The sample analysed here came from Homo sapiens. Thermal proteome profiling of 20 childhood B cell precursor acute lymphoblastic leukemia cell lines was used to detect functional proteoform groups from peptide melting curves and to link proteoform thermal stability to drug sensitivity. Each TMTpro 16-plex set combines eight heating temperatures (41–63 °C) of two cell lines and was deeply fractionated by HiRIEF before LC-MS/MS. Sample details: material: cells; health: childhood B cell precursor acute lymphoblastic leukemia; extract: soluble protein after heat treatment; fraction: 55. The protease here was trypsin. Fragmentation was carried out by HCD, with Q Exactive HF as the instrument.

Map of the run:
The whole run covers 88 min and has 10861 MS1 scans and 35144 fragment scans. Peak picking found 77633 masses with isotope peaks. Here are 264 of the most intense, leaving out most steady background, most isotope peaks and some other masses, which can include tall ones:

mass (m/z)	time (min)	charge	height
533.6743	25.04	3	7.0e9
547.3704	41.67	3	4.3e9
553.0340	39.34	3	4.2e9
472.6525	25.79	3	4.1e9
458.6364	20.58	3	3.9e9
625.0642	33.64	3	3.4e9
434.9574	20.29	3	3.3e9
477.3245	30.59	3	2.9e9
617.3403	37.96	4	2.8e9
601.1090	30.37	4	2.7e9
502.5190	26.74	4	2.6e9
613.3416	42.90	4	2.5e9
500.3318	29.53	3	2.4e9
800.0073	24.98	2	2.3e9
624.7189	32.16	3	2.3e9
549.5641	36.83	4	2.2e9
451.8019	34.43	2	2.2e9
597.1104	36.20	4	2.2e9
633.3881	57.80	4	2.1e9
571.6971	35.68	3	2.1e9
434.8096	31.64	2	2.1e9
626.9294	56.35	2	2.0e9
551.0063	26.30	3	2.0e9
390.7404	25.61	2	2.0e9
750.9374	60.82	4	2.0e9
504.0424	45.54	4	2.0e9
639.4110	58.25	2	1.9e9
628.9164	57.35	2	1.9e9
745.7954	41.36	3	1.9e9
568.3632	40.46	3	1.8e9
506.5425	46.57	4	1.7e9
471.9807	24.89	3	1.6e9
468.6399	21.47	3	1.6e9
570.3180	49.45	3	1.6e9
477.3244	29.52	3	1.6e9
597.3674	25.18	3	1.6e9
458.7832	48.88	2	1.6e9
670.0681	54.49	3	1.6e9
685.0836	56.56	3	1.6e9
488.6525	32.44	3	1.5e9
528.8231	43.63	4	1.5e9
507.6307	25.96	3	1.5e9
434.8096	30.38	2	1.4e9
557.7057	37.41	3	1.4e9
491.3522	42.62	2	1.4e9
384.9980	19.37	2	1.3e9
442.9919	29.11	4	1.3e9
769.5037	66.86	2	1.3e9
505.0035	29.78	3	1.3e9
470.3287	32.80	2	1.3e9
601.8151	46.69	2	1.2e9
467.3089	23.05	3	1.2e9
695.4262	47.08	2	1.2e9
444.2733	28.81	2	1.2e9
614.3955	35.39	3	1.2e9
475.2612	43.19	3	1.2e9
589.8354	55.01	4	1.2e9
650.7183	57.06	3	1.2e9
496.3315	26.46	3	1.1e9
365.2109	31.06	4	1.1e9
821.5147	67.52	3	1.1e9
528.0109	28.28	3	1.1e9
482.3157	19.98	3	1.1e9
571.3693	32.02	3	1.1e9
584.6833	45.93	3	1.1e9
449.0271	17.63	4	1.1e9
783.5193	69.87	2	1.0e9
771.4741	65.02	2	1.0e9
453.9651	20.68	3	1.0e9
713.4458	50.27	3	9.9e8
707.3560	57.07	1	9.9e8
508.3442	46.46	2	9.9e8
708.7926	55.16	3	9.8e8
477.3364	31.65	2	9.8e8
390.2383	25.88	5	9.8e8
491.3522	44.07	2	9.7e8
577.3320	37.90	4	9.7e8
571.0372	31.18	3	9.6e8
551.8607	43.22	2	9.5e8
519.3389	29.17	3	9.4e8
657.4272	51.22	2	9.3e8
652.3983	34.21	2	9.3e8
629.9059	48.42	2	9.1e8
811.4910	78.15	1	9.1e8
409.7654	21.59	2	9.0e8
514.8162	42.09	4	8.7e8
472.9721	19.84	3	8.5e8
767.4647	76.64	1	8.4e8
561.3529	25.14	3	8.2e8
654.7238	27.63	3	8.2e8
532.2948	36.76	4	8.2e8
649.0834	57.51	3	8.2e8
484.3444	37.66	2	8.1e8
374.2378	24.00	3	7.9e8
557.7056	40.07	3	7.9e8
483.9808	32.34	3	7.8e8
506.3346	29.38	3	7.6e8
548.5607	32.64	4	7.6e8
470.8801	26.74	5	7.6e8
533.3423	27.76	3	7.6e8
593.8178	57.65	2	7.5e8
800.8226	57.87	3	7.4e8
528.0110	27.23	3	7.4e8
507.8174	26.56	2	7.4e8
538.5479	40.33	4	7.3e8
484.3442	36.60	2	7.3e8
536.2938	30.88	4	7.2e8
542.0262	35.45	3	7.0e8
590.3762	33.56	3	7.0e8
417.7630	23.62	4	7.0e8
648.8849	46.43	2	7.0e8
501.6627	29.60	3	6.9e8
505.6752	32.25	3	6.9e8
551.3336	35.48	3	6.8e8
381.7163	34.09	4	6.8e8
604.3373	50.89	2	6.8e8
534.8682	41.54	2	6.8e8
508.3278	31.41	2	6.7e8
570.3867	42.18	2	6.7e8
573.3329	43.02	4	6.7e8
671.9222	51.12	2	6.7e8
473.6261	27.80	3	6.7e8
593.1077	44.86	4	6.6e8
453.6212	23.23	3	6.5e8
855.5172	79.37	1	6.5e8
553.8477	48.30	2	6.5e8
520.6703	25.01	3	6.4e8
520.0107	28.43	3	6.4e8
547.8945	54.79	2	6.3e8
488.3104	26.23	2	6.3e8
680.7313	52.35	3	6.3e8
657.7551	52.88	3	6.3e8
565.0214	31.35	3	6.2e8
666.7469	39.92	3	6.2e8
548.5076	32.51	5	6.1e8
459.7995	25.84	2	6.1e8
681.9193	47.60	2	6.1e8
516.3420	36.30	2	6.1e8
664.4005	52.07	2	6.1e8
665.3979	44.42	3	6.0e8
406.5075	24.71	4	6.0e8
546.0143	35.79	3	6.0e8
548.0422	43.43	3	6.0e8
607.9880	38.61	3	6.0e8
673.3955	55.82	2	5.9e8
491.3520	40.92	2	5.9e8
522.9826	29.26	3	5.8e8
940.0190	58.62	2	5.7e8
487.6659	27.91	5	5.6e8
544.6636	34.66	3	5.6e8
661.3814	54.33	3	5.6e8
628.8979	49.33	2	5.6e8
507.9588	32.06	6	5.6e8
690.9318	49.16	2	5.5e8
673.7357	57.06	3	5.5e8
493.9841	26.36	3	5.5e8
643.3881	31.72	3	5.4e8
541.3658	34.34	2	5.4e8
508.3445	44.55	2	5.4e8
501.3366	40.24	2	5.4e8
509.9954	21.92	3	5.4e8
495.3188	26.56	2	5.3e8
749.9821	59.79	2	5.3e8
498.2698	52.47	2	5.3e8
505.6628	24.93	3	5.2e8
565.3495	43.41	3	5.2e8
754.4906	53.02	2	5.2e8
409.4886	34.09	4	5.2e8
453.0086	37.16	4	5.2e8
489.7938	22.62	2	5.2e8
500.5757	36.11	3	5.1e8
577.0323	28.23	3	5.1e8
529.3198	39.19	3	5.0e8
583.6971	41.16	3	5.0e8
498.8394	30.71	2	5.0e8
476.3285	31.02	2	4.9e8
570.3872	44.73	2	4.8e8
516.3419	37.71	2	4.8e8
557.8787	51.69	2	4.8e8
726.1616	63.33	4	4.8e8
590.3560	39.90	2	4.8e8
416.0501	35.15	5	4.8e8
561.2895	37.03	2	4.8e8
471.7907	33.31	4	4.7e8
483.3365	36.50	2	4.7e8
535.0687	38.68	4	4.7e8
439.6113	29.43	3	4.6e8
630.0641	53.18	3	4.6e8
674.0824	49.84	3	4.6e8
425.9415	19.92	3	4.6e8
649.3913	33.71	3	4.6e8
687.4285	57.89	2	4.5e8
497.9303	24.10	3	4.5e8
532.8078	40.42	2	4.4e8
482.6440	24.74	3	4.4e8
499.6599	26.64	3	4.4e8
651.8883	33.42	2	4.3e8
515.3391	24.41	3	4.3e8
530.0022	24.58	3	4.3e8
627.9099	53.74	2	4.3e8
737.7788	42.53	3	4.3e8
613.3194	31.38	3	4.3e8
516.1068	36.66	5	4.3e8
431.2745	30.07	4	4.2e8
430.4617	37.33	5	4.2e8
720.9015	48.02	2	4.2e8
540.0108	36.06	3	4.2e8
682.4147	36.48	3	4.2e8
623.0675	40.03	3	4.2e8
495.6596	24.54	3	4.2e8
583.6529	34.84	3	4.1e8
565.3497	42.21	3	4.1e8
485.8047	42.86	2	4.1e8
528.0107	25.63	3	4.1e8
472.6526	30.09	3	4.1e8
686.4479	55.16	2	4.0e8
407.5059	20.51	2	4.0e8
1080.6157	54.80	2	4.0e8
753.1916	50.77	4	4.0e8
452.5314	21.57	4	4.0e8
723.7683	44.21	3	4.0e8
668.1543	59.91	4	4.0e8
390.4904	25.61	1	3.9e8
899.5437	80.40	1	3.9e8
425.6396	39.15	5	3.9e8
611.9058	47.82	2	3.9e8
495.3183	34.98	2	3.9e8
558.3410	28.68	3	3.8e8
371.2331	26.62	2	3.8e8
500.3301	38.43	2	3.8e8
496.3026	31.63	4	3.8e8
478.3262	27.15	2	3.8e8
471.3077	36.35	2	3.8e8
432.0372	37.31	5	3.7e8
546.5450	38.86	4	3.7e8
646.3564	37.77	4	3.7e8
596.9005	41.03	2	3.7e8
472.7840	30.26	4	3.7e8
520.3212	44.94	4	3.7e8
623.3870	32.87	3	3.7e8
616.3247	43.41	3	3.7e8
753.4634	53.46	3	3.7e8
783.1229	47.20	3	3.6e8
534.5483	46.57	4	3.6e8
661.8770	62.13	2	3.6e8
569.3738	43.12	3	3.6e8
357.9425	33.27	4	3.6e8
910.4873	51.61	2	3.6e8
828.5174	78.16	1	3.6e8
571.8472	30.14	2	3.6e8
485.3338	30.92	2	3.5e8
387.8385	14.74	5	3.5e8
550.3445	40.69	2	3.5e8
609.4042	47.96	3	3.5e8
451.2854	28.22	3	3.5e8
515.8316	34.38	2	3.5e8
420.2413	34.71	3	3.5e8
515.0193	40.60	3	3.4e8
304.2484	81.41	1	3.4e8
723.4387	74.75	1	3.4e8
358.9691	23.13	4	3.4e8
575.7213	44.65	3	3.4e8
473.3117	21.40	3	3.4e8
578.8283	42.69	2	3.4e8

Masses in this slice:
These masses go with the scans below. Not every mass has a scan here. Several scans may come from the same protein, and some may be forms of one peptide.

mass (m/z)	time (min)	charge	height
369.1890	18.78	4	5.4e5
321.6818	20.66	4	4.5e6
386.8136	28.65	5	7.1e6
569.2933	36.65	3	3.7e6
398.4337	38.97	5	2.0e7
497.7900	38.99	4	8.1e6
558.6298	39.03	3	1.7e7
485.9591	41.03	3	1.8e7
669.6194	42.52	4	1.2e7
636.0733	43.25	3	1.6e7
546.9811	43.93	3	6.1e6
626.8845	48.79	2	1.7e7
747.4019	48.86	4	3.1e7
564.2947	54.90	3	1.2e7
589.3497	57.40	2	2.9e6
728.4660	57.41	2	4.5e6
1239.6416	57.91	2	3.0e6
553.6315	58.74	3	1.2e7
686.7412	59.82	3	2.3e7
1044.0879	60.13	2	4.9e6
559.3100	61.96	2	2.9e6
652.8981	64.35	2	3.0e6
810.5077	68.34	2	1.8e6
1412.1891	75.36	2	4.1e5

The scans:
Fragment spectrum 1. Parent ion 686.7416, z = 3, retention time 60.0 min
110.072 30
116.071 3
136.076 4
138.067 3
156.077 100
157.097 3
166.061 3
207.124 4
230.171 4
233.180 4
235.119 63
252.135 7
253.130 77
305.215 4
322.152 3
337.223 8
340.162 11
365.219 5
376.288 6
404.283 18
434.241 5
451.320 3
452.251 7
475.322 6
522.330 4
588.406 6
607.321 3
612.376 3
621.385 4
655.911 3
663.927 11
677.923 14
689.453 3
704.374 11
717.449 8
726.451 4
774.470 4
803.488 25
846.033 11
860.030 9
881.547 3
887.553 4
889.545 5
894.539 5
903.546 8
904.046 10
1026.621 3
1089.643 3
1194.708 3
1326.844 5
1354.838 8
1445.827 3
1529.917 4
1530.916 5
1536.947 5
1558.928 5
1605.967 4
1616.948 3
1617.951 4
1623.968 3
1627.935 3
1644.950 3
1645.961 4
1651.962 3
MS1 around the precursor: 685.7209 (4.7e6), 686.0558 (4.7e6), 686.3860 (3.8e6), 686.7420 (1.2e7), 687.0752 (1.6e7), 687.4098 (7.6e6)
Explained peaks: 110.072 imm(H) | 138.067 y1-18 | 156.077 y1 | 235.119 y2-18 | 252.135 internal PPG | 253.130 y2 | 305.215 tag ion | 322.152 y3-18 | 340.162 y3 | 365.219 internal IPPG | 376.288 a1 | 404.283 b1 | 452.251 internal PPGIS | 475.322 b2 | 522.330 b7^2 | 588.406 b3 | 607.321 y6 | 612.376 b9-18^2 | 621.385 b9^2 | 677.923 b10^2 | 689.453 a4 | 704.374 y7 | 717.449 b4 | 726.451 b11^2 | 774.470 b5 | 803.488 b13^2 | 860.030 b14^2 | 887.553 b6 | 894.539 b15-18^2 | 903.546 b15^2 | 904.046 b15^2 isotope | 1026.621 b7-17 | 1326.844 a10 | 1354.838 b10 | 1605.967 b13
Possible peptides:
1) (+304.21)-VALEGLRPTIPPGISPH | confident
Source protein: Scaffold protein ILK (ILK, Q13418)

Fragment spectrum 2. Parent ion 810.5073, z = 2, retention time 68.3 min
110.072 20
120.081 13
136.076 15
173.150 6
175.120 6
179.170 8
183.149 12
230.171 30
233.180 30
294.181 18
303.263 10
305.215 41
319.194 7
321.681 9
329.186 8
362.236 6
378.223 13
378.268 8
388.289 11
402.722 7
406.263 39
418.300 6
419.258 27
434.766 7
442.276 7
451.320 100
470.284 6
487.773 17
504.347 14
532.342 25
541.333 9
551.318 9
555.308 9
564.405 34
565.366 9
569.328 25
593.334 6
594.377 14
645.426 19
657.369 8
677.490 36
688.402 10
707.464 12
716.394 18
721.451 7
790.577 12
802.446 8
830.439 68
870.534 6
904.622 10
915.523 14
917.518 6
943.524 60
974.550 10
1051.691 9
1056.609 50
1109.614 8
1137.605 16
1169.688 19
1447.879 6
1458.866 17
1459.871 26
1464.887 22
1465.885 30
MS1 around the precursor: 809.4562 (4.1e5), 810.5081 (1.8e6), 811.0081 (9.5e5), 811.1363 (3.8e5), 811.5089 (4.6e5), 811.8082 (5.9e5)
Explained peaks: 120.081 imm(F) | 136.076 imm(Y) | 305.215 tag ion | 378.268 a1 | 406.263 b1 | 451.320 y1 | 541.333 a2 | 551.318 b2-18 | 564.405 y2 | 569.328 b2 | 677.490 y3 | 688.402 a3 | 716.394 b3 | 790.577 y4 | 802.446 a4 | 830.439 b4 | 904.622 y5 | 915.523 a5 | 943.524 b5 | 1051.691 y6 | 1056.609 b6 | 1169.688 b7
Possible peptides:
1) (+304.21)-TYFNILIK(+304.21) | confident
Source protein: Nardilysin (NRDC, O43847)

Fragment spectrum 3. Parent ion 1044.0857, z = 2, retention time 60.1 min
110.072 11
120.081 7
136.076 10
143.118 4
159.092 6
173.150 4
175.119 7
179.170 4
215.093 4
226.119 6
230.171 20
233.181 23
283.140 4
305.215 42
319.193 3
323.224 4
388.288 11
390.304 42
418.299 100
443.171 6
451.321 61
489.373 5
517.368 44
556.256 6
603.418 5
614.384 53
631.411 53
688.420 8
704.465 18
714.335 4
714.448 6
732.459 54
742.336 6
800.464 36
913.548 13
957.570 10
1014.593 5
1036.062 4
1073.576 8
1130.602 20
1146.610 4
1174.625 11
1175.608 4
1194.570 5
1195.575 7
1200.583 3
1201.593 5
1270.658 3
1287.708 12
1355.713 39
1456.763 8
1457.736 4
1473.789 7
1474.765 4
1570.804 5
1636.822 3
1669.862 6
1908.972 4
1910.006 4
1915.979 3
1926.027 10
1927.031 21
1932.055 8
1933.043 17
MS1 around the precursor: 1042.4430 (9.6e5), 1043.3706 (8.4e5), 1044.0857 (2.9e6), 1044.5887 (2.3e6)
Explained peaks: 136.076 imm(Y) | 159.092 imm(W) | 226.119 internal PQ | 283.140 internal PQG | 305.215 tag ion | 390.304 a1 | 418.299 b1 | 443.171 internal PQGC(+57.02) | 451.321 y1 | 489.373 a2 | 517.368 b2 | 556.256 internal PQGC(+57.02)L | 603.418 a3 | 614.384 y2 | 631.411 b3 | 704.465 a4 | 714.448 b4-18 | 732.459 b4 | 742.336 internal PQGC(+57.02)LW | 800.464 y3 | 913.548 y4 | 957.570 b6 | 1014.593 b7 | 1073.576 y5 | 1130.602 y6 | 1174.625 b8 | 1287.708 b9 | 1355.713 y8 | 1456.763 y9 | 1473.789 b10 | 1570.804 y10 | 1669.862 y11
Possible peptides:
1) (+304.21)-IVNTPQGC(+57.02)LWYK(+304.21) | confident
Source protein: Nardilysin (NRDC, O43847)

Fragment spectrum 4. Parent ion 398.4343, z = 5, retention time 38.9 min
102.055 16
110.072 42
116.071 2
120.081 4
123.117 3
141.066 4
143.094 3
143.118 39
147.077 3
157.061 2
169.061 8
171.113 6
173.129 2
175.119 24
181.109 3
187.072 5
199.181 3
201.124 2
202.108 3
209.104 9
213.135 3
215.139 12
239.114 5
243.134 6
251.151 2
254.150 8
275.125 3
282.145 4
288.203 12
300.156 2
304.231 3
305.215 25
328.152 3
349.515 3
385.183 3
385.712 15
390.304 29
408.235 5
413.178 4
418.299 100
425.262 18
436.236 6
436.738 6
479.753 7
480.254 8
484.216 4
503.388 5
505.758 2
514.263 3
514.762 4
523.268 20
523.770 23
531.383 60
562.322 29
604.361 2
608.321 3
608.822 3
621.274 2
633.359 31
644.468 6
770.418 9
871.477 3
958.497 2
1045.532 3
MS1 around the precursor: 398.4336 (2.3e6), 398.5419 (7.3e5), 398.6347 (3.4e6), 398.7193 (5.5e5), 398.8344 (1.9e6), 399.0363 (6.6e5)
Explained peaks: 102.055 imm(E) | 110.072 imm(H) | 143.118 internal GI-28 | 169.061 internal EG-18 | 171.113 internal GI | 173.129 internal IS-28 | 175.119 y1 | 181.109 internal HA-28 | 187.072 internal EG | 201.124 internal IS | 209.104 internal HA | 213.135 y3^2 | 215.139 internal LE-28 | 239.114 internal TH | 243.134 internal LE | 251.151 internal HL | 275.125 internal HH | 282.145 internal LEG-18 | 288.203 y2 | 300.156 internal LEG | 305.215 tag ion | 385.712 y6^2 | 390.304 a1 | 408.235 y3-17 | 413.178 internal SSTH | 418.299 b1 | 425.262 y3 | 436.236 y7^2 | 436.738 y7^2 isotope | 479.753 y8^2 | 480.254 y8^2 isotope | 503.388 a2 | 514.263 y9-18^2 | 523.268 y9^2 | 523.770 y9^2 isotope | 531.383 b2 | 562.322 y4 | 608.321 y11^2 | 608.822 y11^2 isotope | 633.359 y5 | 644.468 b3 | 770.418 y6 | 958.497 y8 | 1045.532 y9
Possible peptides:
1) (+304.21)-LLLEGISSTHAHHLR | confident
Source protein: Endophilin-B1 (SH3GLB1, Q9Y371)

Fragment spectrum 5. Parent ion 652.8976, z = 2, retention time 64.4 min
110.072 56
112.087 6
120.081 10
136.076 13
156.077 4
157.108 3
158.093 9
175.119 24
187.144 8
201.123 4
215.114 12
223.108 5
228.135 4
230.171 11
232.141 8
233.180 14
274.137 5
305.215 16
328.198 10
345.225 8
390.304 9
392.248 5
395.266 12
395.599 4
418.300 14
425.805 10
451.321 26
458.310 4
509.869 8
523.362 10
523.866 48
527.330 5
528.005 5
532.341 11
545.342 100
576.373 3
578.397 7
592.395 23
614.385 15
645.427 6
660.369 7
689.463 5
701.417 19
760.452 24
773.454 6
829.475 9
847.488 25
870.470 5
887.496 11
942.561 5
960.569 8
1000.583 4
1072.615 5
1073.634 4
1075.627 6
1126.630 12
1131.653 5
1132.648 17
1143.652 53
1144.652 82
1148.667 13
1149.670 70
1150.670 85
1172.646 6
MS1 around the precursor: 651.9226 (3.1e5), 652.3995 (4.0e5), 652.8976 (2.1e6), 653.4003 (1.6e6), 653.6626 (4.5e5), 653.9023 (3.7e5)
Explained peaks: 112.087 imm(R-17) | 157.108 y1-18 | 158.093 y1-17 | 175.119 y1 | 215.114 y2-17 | 232.141 y2 | 305.215 tag ion | 328.198 y3-17 | 345.225 y3 | 390.304 a1 | 418.300 b1 | 458.310 y4 | 527.330 y5-18 | 532.341 b2 | 545.342 y5 | 645.427 b3 | 660.369 y6 | 760.452 b4 | 773.454 y7 | 829.475 b5-18 | 847.488 b5 | 870.470 y8-17 | 887.496 y8 | 942.561 b6-18 | 960.569 b6
Possible peptides:
1) (+304.21)-LNLDSIIGR | confident
Source protein: Serine/threonine-protein phosphatase PP1-alpha catalytic subunit (PPP1CA, P62136)

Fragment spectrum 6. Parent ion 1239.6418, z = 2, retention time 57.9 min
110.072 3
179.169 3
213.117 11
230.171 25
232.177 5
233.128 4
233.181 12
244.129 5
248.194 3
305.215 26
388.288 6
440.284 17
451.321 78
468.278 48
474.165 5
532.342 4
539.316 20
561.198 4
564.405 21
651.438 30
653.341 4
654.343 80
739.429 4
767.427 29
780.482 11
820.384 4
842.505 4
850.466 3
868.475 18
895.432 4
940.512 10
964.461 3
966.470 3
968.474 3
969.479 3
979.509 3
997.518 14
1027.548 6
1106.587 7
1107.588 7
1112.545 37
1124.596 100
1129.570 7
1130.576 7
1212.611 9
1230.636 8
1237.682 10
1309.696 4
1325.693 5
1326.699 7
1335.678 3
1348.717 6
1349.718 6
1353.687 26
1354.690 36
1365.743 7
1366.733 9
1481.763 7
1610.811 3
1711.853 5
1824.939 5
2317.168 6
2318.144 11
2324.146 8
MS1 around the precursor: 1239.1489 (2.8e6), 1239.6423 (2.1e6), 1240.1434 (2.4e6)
Explained peaks: 305.215 tag ion | 440.284 a1 | 451.321 y1 | 468.278 b1 | 474.165 internal PSC(+57.02)E | 539.316 b2 | 561.198 internal PSC(+57.02)ES | 564.405 y2 | 651.438 y3 | 654.343 b3 | 739.429 a4 | 767.427 b4 | 780.482 y4 | 850.466 b5-18 | 868.475 b5 | 940.512 y5 | 979.509 b6-18 | 997.518 b6 | 1027.548 y6 | 1106.587 y7-18 | 1107.588 y7-18 isotope | 1112.545 b7 | 1124.596 y7 | 1230.636 precursor-17^2 | 1237.682 y8 | 1325.693 a9 | 1326.699 a9 isotope | 1335.678 b9-18 | 1348.717 y9-17 | 1349.718 y9-17 isotope | 1353.687 b9 | 1354.690 b9 isotope | 1365.743 y9
Possible peptides:
1) (+304.21)-YADLTEDQLPSC(+57.02)ESLK(+304.21) picked at isotope +1 | probable
2) (+304.21)-YADLTEDQ(+0.98)LPSC(+57.02)ESLK(+304.21) | unlikely
Source protein: Phosphoglycerate mutase 1 (PGAM1, P18669)

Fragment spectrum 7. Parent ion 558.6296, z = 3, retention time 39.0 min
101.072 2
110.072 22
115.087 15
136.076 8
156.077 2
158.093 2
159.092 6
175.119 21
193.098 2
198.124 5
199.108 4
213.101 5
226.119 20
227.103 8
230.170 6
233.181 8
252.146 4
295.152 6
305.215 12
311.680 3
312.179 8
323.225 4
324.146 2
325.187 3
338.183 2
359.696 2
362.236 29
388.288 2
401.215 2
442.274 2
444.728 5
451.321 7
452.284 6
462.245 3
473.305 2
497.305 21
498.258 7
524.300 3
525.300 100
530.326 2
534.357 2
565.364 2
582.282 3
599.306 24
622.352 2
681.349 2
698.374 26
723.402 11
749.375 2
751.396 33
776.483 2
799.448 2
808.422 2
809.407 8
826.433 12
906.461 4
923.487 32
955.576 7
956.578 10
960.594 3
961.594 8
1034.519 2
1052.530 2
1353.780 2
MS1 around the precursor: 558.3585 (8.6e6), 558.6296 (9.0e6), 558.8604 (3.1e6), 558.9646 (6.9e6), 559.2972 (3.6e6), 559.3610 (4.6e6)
Explained peaks: 101.072 imm(Q) | 110.072 imm(H) | 136.076 imm(Y) | 158.093 y1-17 | 159.092 imm(W) | 175.119 y1 | 198.124 internal PQ-28 | 199.108 internal PE-28 | 226.119 internal PQ | 227.103 internal PE | 295.152 y2-17 | 305.215 tag ion | 312.179 y2 | 324.146 internal WH | 325.187 internal PQV | 362.236 b1 | 462.245 y7^2 | 497.305 a2 | 498.258 y3 | 525.300 b2 | 582.282 y4-17 | 599.306 y4 | 622.352 b3 | 681.349 y5-17 | 698.374 y5 | 723.402 a4 | 749.375 internal PQVTWH | 751.396 b4 | 808.422 y6-18 | 809.407 y6-17 | 826.433 y6 | 906.461 y7-17 | 923.487 y7 | 1034.519 y8-18 | 1052.530 y8
Possible peptides:
1) (+304.21)-GYPEPQVTWHR | confident
Source protein: Myosin light chain kinase, smooth muscle (MYLK, Q15746)

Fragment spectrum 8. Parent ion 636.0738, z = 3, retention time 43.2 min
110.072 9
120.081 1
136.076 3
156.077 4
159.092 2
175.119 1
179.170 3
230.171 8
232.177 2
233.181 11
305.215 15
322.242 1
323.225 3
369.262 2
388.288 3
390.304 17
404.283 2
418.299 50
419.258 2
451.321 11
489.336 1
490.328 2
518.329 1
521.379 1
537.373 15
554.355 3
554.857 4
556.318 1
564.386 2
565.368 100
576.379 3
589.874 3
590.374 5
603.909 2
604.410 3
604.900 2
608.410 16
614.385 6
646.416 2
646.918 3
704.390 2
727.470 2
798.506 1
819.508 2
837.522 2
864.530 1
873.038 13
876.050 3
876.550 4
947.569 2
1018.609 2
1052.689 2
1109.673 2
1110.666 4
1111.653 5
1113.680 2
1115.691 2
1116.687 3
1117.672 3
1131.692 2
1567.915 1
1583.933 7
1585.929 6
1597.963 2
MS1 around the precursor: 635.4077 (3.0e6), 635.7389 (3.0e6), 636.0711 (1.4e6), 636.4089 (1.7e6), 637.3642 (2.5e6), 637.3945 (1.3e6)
Explained peaks: 136.076 imm(Y) | 305.215 tag ion | 369.262 b1^2 | 451.321 y1 | 490.328 b3^2 | 554.355 b4^2 | 554.857 b4^2 isotope | 589.874 b5^2 | 590.374 b5^2 isotope | 614.385 y2 | 646.416 b6^2 | 646.918 b6^2 isotope | 727.470 y3 | 798.506 y4
Possible peptides:
1) (+304.21)-K(+304.21)IEQAIYK(+304.21) picked at isotope +1 | probable
Source protein: Schlafen family member 11 (SLFN11, Q7Z7L1)

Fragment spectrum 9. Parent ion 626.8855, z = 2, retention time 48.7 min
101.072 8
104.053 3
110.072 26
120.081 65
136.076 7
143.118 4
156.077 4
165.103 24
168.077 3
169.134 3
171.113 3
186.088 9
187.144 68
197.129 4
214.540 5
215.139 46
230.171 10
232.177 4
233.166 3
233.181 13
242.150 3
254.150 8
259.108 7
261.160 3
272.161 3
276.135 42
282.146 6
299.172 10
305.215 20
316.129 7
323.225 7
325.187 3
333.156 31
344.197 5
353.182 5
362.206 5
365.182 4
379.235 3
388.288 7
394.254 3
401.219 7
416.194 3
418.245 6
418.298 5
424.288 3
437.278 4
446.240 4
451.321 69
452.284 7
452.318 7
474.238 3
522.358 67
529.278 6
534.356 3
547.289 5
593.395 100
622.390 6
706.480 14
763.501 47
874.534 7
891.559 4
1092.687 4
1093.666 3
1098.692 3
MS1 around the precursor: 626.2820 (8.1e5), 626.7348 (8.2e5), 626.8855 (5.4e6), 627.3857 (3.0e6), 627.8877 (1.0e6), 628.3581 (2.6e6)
Explained peaks: 101.072 imm(Q) | 120.081 imm(F) | 143.118 internal GI-28 | 171.113 internal GI | 186.088 internal QG | 187.144 a2 | 197.129 b2-18 | 215.139 b2 | 233.166 internal IF-28 | 242.150 internal GIA | 261.160 internal IF | 276.135 internal FQ | 299.172 internal QGI | 305.215 tag ion | 333.156 internal FQG | 344.197 b3-18 | 362.206 b3 | 446.240 internal IFQG | 451.321 y1 | 522.358 y2 | 529.278 b5-18 | 547.289 b5 | 593.395 y3 | 706.480 y4 | 763.501 y5 | 874.534 y6-17 | 891.559 y6
Possible peptides:
1) TIFQGIAAK(+304.21) | confident
Source protein: 6-phosphogluconate dehydrogenase, decarboxylating (PGD, P52209)

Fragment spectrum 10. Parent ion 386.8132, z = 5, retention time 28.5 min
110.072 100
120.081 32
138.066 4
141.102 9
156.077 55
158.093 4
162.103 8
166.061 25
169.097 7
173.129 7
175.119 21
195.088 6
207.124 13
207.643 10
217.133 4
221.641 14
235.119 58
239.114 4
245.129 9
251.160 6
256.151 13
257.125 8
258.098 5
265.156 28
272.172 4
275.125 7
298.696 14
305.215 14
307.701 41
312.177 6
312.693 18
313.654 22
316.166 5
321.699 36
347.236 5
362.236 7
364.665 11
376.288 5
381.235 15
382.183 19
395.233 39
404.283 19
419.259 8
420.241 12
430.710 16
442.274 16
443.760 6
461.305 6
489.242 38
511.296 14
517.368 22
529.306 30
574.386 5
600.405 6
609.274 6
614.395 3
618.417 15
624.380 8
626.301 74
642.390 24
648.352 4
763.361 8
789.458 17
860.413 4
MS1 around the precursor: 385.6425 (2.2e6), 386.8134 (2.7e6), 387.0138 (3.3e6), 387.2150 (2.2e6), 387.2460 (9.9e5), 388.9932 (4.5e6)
Explained peaks: 110.072 imm(H) | 120.081 imm(F) | 141.102 internal PA-28 | 158.093 y1-17 | 169.097 internal PA | 175.119 y1 | 195.088 internal HG | 207.124 internal PH-28 | 217.133 internal FP-28 | 221.641 b1^2 | 235.119 internal PH | 245.129 internal FP | 256.151 b2-18^2 | 265.156 b2^2 | 275.125 internal HH | 305.215 tag ion | 312.693 b3-18^2 | 313.654 y5^2 | 316.166 internal FPA | 321.699 b3^2 | 382.183 y6^2 | 395.233 b4^2 | 430.710 y7^2 | 442.274 b1 | 443.760 b5^2 | 489.242 y4 | 511.296 b2-18 | 529.306 b2 | 609.274 y5-17 | 614.395 a3 | 624.380 b3-18 | 626.301 y5 | 642.390 b3 | 763.361 y6 | 789.458 b4 | 860.413 y7
Possible peptides:
1) (+304.21)-HSIFPALPHHGQER | confident
Source protein: E3 ubiquitin-protein ligase HECW1 (HECW1, Q76N89)

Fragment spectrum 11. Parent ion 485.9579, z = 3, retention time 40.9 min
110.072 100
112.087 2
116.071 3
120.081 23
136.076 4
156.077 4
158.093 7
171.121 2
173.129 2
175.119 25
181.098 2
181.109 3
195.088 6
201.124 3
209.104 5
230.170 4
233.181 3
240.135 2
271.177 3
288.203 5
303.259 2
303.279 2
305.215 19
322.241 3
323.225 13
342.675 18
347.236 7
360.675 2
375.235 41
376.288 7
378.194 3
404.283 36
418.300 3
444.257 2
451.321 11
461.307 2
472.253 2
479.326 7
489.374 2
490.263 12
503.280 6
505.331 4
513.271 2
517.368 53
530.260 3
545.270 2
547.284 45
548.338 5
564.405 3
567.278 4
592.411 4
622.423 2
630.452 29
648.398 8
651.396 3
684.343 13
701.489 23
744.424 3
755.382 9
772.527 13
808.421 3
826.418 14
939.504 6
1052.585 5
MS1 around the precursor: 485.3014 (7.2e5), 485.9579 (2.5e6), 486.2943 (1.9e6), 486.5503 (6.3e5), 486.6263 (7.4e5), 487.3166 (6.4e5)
Explained peaks: 110.072 imm(H) | 112.087 imm(R-17) | 158.093 y1-17 | 173.129 internal SL-28 | 175.119 y1 | 181.109 internal AH-28 | 195.088 internal HG | 201.124 internal SL | 209.104 internal AH | 271.177 y2-17 | 288.203 y2 | 305.215 tag ion | 342.675 y6^2 | 375.235 y3 | 376.288 a1 | 378.194 y7^2 | 404.283 b1 | 472.253 y4-18 | 489.374 a2 | 490.263 y4 | 517.368 b2 | 530.260 y5-17 | 547.284 y5 | 630.452 b3 | 684.343 y6 | 701.489 b4 | 755.382 y7 | 772.527 b5 | 826.418 y8 | 939.504 y9 | 1052.585 y10
Possible peptides:
1) (+304.21)-VLIAAHGN(+0.98)SLR | confident
Source protein: Phosphoglycerate mutase 1 (PGAM1, P18669) (or a close relative)

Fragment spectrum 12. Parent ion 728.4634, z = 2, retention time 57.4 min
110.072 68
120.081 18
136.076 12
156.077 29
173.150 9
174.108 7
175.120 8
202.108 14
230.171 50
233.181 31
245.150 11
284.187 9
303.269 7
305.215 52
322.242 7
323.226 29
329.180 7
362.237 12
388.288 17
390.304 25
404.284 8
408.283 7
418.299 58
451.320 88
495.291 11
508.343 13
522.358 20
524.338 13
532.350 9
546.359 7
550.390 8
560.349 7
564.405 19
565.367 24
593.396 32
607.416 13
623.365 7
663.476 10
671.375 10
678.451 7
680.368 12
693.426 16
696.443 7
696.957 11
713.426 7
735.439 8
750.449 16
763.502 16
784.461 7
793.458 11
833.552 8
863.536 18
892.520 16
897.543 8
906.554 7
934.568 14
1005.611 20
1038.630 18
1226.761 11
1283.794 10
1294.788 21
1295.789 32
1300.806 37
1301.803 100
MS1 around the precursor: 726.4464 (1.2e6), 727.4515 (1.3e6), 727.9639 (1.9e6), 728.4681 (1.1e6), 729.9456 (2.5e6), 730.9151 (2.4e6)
Against scan 9, the neutral mass is about 203.16 Da heavier. The peaks in common include that scan's y1, y2, y3 and y5. Shifted by that mass: scan 9's b2 to 418.299 (b1 here), b3 to 565.367 (b2 here), b5 to 750.449 (b4 here).
Explained peaks: 120.081 imm(F) | 305.215 tag ion | 390.304 a1 | 418.299 b1 | 451.320 y1 | 522.358 y2 | 565.367 b2 | 593.396 y3 | 693.426 b3 | 750.449 b4 | 763.502 y5 | 863.536 b5 | 934.568 b6 | 1005.611 b7 | 1038.630 y7
Possible peptides:
1) (+304.21)-IFQGIAAK(+304.21) | confident
Source protein: 6-phosphogluconate dehydrogenase, decarboxylating (PGD, P52209)

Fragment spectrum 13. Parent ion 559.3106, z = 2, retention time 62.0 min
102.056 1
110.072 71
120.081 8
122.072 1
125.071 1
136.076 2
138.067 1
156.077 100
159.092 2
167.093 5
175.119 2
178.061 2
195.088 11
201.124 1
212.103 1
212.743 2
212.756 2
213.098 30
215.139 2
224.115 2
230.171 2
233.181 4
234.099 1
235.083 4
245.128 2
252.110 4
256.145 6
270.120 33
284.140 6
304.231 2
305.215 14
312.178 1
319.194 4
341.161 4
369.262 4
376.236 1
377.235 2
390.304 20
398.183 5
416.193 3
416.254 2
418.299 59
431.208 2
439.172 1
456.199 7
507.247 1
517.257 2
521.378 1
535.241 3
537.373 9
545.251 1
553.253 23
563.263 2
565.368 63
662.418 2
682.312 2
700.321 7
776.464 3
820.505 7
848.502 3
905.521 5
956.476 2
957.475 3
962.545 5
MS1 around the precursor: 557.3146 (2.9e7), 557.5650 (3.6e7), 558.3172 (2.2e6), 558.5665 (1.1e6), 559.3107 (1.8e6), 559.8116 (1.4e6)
Explained peaks: 110.072 imm(H) | 120.081 imm(F) | 138.067 y1-18 | 156.077 y1 | 159.092 imm(W) | 195.088 y2-18 | 213.098 y2 | 245.128 internal FP | 252.110 y3-18 | 256.145 internal PW-28 | 270.120 y3 | 284.140 internal PW | 305.215 tag ion | 341.161 internal PWG | 390.304 a1 | 398.183 internal PWGG | 418.299 b1 | 431.208 internal FPW | 456.199 y4 | 537.373 a2 | 553.253 y5 | 565.368 b2 | 662.418 b3 | 700.321 y6 | 820.505 a4 | 848.502 b4 | 905.521 b5 | 962.545 b6
Possible peptides:
1) (+304.21)-IFPWGGH | confident
Source protein: Schlafen family member 11 (SLFN11, Q7Z7L1)

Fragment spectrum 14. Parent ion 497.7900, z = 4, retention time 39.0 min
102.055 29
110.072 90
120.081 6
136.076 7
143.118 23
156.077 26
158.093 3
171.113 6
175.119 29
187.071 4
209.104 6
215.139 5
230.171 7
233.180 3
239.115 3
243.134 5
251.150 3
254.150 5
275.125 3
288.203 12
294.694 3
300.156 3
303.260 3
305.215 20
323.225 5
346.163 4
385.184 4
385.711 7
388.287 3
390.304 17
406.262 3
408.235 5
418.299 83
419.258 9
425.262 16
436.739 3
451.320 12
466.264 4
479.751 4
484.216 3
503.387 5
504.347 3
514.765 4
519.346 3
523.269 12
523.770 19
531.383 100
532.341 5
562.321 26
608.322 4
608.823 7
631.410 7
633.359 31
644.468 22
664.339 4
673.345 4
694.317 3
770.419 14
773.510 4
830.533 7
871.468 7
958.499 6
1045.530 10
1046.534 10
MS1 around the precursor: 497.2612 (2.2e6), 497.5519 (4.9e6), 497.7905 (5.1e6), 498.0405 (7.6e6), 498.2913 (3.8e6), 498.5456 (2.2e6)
The same neutral mass as scan 4, at another charge and at about the same time. Recurring here: scan 4's y5, y6, y6^2, y8, y8^2, y9, y9^2 and y11^2.
Explained peaks: 102.055 imm(E) | 110.072 imm(H) | 143.118 internal GI-28 | 158.093 y1-17 | 171.113 internal GI | 175.119 y1 | 187.071 internal EG | 209.104 internal HA | 215.139 internal LE-28 | 239.115 internal TH | 243.134 internal LE | 251.150 internal HL | 275.125 internal HH | 288.203 y2 | 300.156 internal LEG | 305.215 tag ion | 346.163 internal HAH | 385.711 y6^2 | 390.304 a1 | 408.235 y3-17 | 418.299 b1 | 425.262 y3 | 479.751 y8^2 | 503.387 a2 | 523.269 y9^2 | 531.383 b2 | 562.321 y4 | 608.322 y11^2 | 633.359 y5 | 644.468 b3 | 770.419 y6 | 773.510 b4 | 830.533 b5 | 871.468 y7 | 958.499 y8 | 1045.530 y9 | 1046.534 y9 isotope
Possible peptides:
1) (+304.21)-LLLEGISSTHAHHLR | confident
Source protein: Endophilin-B1 (SH3GLB1, Q9Y371)

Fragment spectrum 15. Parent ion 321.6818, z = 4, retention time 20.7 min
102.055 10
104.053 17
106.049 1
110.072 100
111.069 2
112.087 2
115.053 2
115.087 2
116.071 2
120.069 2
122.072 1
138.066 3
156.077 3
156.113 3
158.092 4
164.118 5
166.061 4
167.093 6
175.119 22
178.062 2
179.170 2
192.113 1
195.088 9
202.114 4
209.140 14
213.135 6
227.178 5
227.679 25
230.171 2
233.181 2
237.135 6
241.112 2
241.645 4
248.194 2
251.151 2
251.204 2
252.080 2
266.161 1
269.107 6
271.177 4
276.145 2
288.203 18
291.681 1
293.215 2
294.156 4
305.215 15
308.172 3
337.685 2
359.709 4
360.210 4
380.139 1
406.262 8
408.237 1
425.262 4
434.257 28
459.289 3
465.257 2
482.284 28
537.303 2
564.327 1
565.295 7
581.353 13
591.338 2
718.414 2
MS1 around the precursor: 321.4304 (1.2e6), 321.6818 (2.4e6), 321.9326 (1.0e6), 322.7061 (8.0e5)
Explained peaks: 102.055 imm(E) | 104.053 imm(M) | 110.072 imm(H) | 112.087 imm(R-17) | 158.092 y1-17 | 167.093 internal GH-28 | 175.119 y1 | 195.088 internal GH | 209.140 internal HV-28 | 213.135 y3^2 | 237.135 internal HV | 241.112 internal MH-28 | 241.645 y4^2 | 251.151 internal HL | 269.107 internal MH | 271.177 y2-17 | 288.203 y2 | 294.156 internal HVG | 305.215 tag ion | 308.172 internal GHL | 359.709 y6^2 | 360.210 y6^2 isotope | 406.262 a1 | 408.237 y3-17 | 425.262 y3 | 434.257 b1 | 465.257 y4-17 | 482.284 y4 | 537.303 a2 | 564.327 y5-17 | 565.295 b2 | 581.353 y5 | 718.414 y6
Possible peptides:
1) (+304.21)-EMHVGHLR picked at isotope +1 | confident
Source protein: Arginine--tRNA ligase, cytoplasmic (RARS1, P54136)

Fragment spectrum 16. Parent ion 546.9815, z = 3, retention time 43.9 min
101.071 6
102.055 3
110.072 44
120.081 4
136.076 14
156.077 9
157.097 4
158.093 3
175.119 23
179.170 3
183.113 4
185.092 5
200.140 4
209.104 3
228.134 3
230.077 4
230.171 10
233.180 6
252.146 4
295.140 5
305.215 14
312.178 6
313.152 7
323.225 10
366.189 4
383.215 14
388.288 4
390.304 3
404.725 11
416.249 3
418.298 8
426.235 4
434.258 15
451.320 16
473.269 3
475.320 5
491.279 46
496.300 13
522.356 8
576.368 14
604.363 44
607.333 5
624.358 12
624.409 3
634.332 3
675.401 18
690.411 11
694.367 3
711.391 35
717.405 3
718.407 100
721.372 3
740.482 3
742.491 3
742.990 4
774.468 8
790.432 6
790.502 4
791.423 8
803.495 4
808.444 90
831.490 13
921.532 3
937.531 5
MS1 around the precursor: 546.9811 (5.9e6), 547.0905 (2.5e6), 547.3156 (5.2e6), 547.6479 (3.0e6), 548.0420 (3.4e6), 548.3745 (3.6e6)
Explained peaks: 101.071 imm(Q) | 102.055 imm(E) | 110.072 imm(H) | 157.097 internal PS-28 | 158.093 y1-17 | 175.119 y1 | 185.092 internal PS | 200.140 internal LN-28 | 209.104 internal AH | 228.134 internal LN | 295.140 internal PSQ-18 | 305.215 tag ion | 312.178 y2 | 313.152 internal PSQ | 366.189 y3-17 | 383.215 y3 | 404.725 y7^2 | 426.235 internal LPSQ | 434.258 b1 | 473.269 b2-18 | 491.279 b2 | 496.300 y4 | 576.368 a3 | 604.363 b3 | 607.333 y5-17 | 624.358 y5 | 634.332 internal PSQLAH | 690.411 a4 | 694.367 y6-17 | 711.391 y6 | 718.407 b4 | 790.432 y7-18 | 791.423 y7-17 | 803.495 a5 | 808.444 y7 | 831.490 b5 | 921.532 y8
Possible peptides:
1) (+304.21)-EGLNLPSQLAHR | confident
Source protein: Replication factor C subunit 3 (RFC3, P40938)

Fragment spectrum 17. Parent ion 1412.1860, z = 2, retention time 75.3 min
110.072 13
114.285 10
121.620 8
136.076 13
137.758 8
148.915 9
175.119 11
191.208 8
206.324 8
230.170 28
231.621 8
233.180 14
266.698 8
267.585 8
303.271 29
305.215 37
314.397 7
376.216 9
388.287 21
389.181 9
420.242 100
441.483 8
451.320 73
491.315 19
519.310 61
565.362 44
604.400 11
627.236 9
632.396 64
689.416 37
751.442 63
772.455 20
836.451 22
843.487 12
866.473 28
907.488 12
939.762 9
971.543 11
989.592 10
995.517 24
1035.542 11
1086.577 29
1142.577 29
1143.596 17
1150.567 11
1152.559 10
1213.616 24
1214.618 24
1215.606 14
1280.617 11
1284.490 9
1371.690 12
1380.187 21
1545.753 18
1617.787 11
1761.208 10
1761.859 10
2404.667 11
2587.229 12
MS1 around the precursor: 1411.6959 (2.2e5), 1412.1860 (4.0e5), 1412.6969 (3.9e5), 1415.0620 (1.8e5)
Explained peaks: 305.215 tag ion | 420.242 b1 | 451.320 y1 | 491.315 a2 | 519.310 b2 | 565.362 y2 | 604.400 a3 | 632.396 b3 | 689.416 b4 | 751.442 y3 | 772.455 b5-64 | 836.451 b5 | 843.487 b6-64 | 866.473 y4 | 907.488 b6 | 971.543 b7-64 | 995.517 y5 | 1035.542 b7 | 1086.577 b8-64 | 1142.577 y6 | 1150.567 b8 | 1213.616 y7 | 1214.618 y7 isotope | 1545.753 b12-64
Possible peptides:
1) (+304.21)-DVLGM(+15.99)AQDEMAQAFEDWNK(+304.21) picked at isotope +1 | probable
Source protein: 6-phosphogluconate dehydrogenase, decarboxylating (PGD, P52209)

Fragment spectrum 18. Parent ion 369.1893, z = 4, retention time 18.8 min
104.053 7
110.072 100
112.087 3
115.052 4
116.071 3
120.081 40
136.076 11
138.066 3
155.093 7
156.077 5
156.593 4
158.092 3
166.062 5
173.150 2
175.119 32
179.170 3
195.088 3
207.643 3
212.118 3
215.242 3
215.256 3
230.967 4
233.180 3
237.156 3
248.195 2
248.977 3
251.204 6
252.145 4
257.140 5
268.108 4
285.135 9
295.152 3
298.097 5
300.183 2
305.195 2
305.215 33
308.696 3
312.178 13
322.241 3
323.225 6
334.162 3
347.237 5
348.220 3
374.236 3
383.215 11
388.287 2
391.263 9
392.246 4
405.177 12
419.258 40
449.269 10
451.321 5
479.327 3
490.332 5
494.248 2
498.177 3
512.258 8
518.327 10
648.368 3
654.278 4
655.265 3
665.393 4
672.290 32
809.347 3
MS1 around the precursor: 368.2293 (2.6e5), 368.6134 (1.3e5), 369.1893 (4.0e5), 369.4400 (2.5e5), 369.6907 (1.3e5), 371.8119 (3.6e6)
Explained peaks: 110.072 imm(H) | 112.087 imm(R-17) | 120.081 imm(F) | 156.593 y2^2 | 158.092 y1-17 | 175.119 y1 | 257.140 internal FH-28 | 285.135 internal FH | 295.152 y2-17 | 298.097 internal HC(+57.02) | 305.215 tag ion | 312.178 y2 | 383.215 y3 | 391.263 a1 | 405.177 y6^2 | 419.258 b1 | 490.332 a2 | 494.248 y4-18 | 498.177 internal HC(+57.02)EA | 512.258 y4 | 518.327 b2 | 648.368 b3-17 | 654.278 y5-18 | 655.265 y5-17 | 665.393 b3 | 672.290 y5 | 809.347 y6
Possible peptides:
1) (+304.21)-NVFHC(+57.02)EAHR | confident
Source protein: Schlafen family member 11 (SLFN11, Q7Z7L1) (or a close relative)

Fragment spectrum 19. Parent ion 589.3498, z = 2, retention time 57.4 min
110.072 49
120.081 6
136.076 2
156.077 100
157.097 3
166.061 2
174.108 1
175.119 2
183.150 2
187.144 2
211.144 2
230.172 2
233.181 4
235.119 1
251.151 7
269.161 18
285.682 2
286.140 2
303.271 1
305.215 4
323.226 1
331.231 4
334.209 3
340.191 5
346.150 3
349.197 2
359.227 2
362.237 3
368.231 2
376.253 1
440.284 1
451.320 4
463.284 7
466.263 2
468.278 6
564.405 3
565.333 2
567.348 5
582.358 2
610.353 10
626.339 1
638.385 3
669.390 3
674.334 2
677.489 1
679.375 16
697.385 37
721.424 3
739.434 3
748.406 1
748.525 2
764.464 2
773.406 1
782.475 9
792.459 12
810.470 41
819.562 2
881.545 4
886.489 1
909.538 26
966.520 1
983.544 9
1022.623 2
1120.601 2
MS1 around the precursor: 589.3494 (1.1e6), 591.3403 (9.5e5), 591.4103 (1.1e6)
Explained peaks: 110.072 imm(H) | 120.081 imm(F) | 156.077 y1 | 251.151 y2-18 | 269.161 y2 | 305.215 tag ion | 362.237 b1 | 368.231 y3 | 463.284 b2 | 582.358 a3 | 610.353 b3 | 669.390 a4 | 679.375 b4-18 | 697.385 b4 | 782.475 a5 | 792.459 b5-18 | 810.470 b5 | 881.545 a6 | 909.538 b6 | 1022.623 b7
Possible peptides:
1) (+304.21)-GTFSLVIH | confident
Source protein: Myosin light chain kinase, smooth muscle (MYLK, Q15746)

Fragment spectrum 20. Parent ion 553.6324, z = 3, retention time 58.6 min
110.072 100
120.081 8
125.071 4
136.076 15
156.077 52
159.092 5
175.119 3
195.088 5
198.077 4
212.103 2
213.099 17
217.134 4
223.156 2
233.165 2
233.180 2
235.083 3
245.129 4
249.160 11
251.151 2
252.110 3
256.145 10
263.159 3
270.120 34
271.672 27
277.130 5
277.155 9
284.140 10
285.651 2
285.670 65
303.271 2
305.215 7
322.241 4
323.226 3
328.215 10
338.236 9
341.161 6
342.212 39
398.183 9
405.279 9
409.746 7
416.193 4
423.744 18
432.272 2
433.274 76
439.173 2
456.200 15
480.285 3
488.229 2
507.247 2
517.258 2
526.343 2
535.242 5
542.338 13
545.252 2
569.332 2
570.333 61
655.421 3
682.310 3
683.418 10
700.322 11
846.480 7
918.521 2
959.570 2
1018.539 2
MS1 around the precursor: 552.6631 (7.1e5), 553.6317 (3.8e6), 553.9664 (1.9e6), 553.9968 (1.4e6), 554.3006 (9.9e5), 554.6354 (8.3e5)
Relative to scan 13, the neutral mass is about 541.27 Da heavier. Recurring here: that scan's y1, y2, y3, y4 and y6. Moved by the same mass: that scan's b1 to 959.570 (b5 here).
Explained peaks: 110.072 imm(H) | 120.081 imm(F) | 136.076 imm(Y) | 156.077 y1 | 159.092 imm(W) | 195.088 y2-18 | 213.099 y2 | 217.134 internal FP-28 | 223.156 internal HL-28 | 245.129 internal FP | 251.151 internal HL | 252.110 y3-18 | 256.145 internal PW-28 | 270.120 y3 | 277.130 y5^2 | 277.155 b2-17^2 | 284.140 internal PW | 285.670 b2^2 | 305.215 tag ion | 341.161 internal PWG | 342.212 b3^2 | 398.183 internal PWGG | 405.279 a1 | 423.744 b4^2 | 433.274 b1 | 456.200 y4 | 480.285 b5^2 | 488.229 internal FPWG | 542.338 a2 | 570.333 b2 | 655.421 a3 | 683.418 b3 | 700.322 y6 | 846.480 b4 | 959.570 b5
Possible peptides:
1) (+304.21)-QHLYIFPWGGH | confident
Source protein: Schlafen family member 11 (SLFN11, Q7Z7L1)

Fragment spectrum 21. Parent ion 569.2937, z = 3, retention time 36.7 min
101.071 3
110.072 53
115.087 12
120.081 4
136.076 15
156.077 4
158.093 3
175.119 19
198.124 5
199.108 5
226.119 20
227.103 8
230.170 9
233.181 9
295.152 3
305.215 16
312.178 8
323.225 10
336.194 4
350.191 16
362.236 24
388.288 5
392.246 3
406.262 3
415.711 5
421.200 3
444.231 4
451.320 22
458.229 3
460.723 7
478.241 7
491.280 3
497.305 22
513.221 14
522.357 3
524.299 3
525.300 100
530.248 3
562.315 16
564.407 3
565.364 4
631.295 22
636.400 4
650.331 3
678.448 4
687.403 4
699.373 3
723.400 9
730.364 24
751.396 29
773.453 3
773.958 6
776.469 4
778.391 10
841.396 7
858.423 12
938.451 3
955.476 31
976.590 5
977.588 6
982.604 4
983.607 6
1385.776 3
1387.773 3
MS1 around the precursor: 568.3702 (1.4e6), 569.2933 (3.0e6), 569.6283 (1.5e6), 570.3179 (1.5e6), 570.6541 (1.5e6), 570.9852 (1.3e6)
Against scan 7, the neutral mass is about 31.99 Da heavier. The peaks in common include scan 7's b1, b2, b4, y1 and y2. Shifted by that mass: that scan's y3 to 530.248, y4 to 631.295, y5 to 730.364, y6 to 858.423, y7 to 955.476.
Explained peaks: 101.071 imm(Q) | 110.072 imm(H) | 136.076 imm(Y) | 158.093 y1-17 | 175.119 y1 | 198.124 internal PQ-28 | 199.108 internal PE-28 | 226.119 internal PQ | 227.103 internal PE | 295.152 y2-17 | 305.215 tag ion | 312.178 y2 | 362.236 b1 | 421.200 y6-17^2 | 478.241 y7^2 | 497.305 a2 | 513.221 y3-17 | 525.300 b2 | 530.248 y3 | 631.295 y4 | 723.400 a4 | 730.364 y5 | 751.396 b4 | 841.396 y6-17 | 858.423 y6 | 938.451 y7-17 | 955.476 y7
Possible peptides:
1) (+304.21)-GYPEPQVTW(+31.99)HR | probable
Source protein: Myosin light chain kinase, smooth muscle (MYLK, Q15746)

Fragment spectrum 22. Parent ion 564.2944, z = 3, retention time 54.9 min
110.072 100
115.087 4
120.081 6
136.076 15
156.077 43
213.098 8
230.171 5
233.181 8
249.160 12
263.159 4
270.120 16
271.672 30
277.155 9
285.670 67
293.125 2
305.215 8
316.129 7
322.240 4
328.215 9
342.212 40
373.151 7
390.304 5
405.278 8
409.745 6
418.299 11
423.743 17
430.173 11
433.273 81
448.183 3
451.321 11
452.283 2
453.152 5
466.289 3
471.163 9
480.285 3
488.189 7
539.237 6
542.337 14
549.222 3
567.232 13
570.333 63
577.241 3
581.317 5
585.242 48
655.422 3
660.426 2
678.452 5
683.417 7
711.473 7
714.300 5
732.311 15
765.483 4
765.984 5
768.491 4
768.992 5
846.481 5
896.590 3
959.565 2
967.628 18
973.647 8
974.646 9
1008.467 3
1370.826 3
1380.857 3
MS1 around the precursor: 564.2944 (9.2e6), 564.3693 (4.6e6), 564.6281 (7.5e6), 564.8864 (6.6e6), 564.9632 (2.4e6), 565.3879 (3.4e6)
Relative to scan 20, this peptide measures about 31.99 Da heavier. Shared peaks include that scan's b3^2, b4, b4^2, b5, b5^2, y1, y2 and y3. Shifted by that mass, divided by the ion's charge: scan 20's y4 to 488.189, y5^2 to 293.125, y6 to 732.311.
Explained peaks: 110.072 imm(H) | 120.081 imm(F) | 136.076 imm(Y) | 156.077 y1 | 213.098 y2 | 270.120 y3 | 277.155 b2-17^2 | 285.670 b2^2 | 293.125 y5^2 | 305.215 tag ion | 316.129 internal PW(+31.99) | 342.212 b3^2 | 373.151 internal PW(+31.99)G | 405.278 a1 | 423.743 b4^2 | 430.173 internal PW(+31.99)GG | 433.273 b1 | 480.285 b5^2 | 488.189 y4 | 542.337 a2 | 570.333 b2 | 585.242 y5 | 655.422 a3 | 683.417 b3 | 732.311 y6 | 846.481 b4 | 959.565 b5 | 1008.467 y8
Possible peptides:
1) (+304.21)-QHLYIFPW(+31.99)GGH | probable
Source protein: Schlafen family member 11 (SLFN11, Q7Z7L1)

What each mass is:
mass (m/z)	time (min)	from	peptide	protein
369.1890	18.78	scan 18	(+304.21)-NVFHC(+57.02)EAHR	SLFN11 (or a close relative)
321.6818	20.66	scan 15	(+304.21)-EMHVGHLR picked at isotope +1	RARS1
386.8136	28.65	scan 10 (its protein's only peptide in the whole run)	(+304.21)-HSIFPALPHHGQER	HECW1 (rests on one peptide)
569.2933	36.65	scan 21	(+304.21)-GYPEPQVTW(+31.99)HR	MYLK
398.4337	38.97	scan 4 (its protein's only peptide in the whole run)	(+304.21)-LLLEGISSTHAHHLR	SH3GLB1 (rests on one peptide)
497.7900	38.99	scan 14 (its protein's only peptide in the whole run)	(+304.21)-LLLEGISSTHAHHLR	SH3GLB1 (rests on one peptide)
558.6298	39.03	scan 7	(+304.21)-GYPEPQVTWHR	MYLK
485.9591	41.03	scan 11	(+304.21)-VLIAAHGN(+0.98)SLR	PGAM1 (or a close relative)
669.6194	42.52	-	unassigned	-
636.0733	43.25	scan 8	(+304.21)-K(+304.21)IEQAIYK(+304.21) picked at isotope +1	SLFN11
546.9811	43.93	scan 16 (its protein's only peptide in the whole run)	(+304.21)-EGLNLPSQLAHR	RFC3 (rests on one peptide)
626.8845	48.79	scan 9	TIFQGIAAK(+304.21)	PGD
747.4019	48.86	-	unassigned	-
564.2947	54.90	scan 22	(+304.21)-QHLYIFPW(+31.99)GGH	SLFN11
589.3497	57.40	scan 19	(+304.21)-GTFSLVIH	MYLK
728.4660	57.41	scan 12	(+304.21)-IFQGIAAK(+304.21)	PGD
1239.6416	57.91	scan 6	(+304.21)-YADLTEDQLPSC(+57.02)ESLK(+304.21) picked at isotope +1	PGAM1
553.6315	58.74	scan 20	(+304.21)-QHLYIFPWGGH	SLFN11
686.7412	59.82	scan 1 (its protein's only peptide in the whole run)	(+304.21)-VALEGLRPTIPPGISPH	ILK (rests on one peptide)
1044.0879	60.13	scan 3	(+304.21)-IVNTPQGC(+57.02)LWYK(+304.21)	NRDC
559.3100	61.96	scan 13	(+304.21)-IFPWGGH	SLFN11
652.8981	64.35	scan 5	(+304.21)-LNLDSIIGR	PPP1CA
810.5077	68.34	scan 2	(+304.21)-TYFNILIK(+304.21)	NRDC
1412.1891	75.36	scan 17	(+304.21)-DVLGM(+15.99)AQDEMAQAFEDWNK(+304.21) picked at isotope +1	PGD

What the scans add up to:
- Scans 2 and 3: 2 peptides of Nardilysin (NRDC, O43847). These scans cover residues 683-694 and 801-808 of its 1151 residues.
- Scans 6 and 11: 2 peptides of Phosphoglycerate mutase 1 (PGAM1, P18669). These scans cover residues 142-157 and 181-191 of its 254 residues. 1 of the peptides could also come from a close relative.
- Scans 7, 19 and 21: 2 peptides of Myosin light chain kinase, smooth muscle (MYLK, Q15746). These scans cover residues 58-68 and 87-94 of its 1914 residues.
- Scans 8, 13, 18, 20 and 22: 4 peptides of Schlafen family member 11 (SLFN11, Q7Z7L1). These scans cover residues 273-280, 618-626 and 891-901 of its 901 residues. 1 of the peptides could also come from a close relative.
- Scans 9, 12 and 17: 3 peptides of 6-phosphogluconate dehydrogenase, decarboxylating (PGD, P52209). These scans cover residues 155-163 and 207-225 of its 483 residues.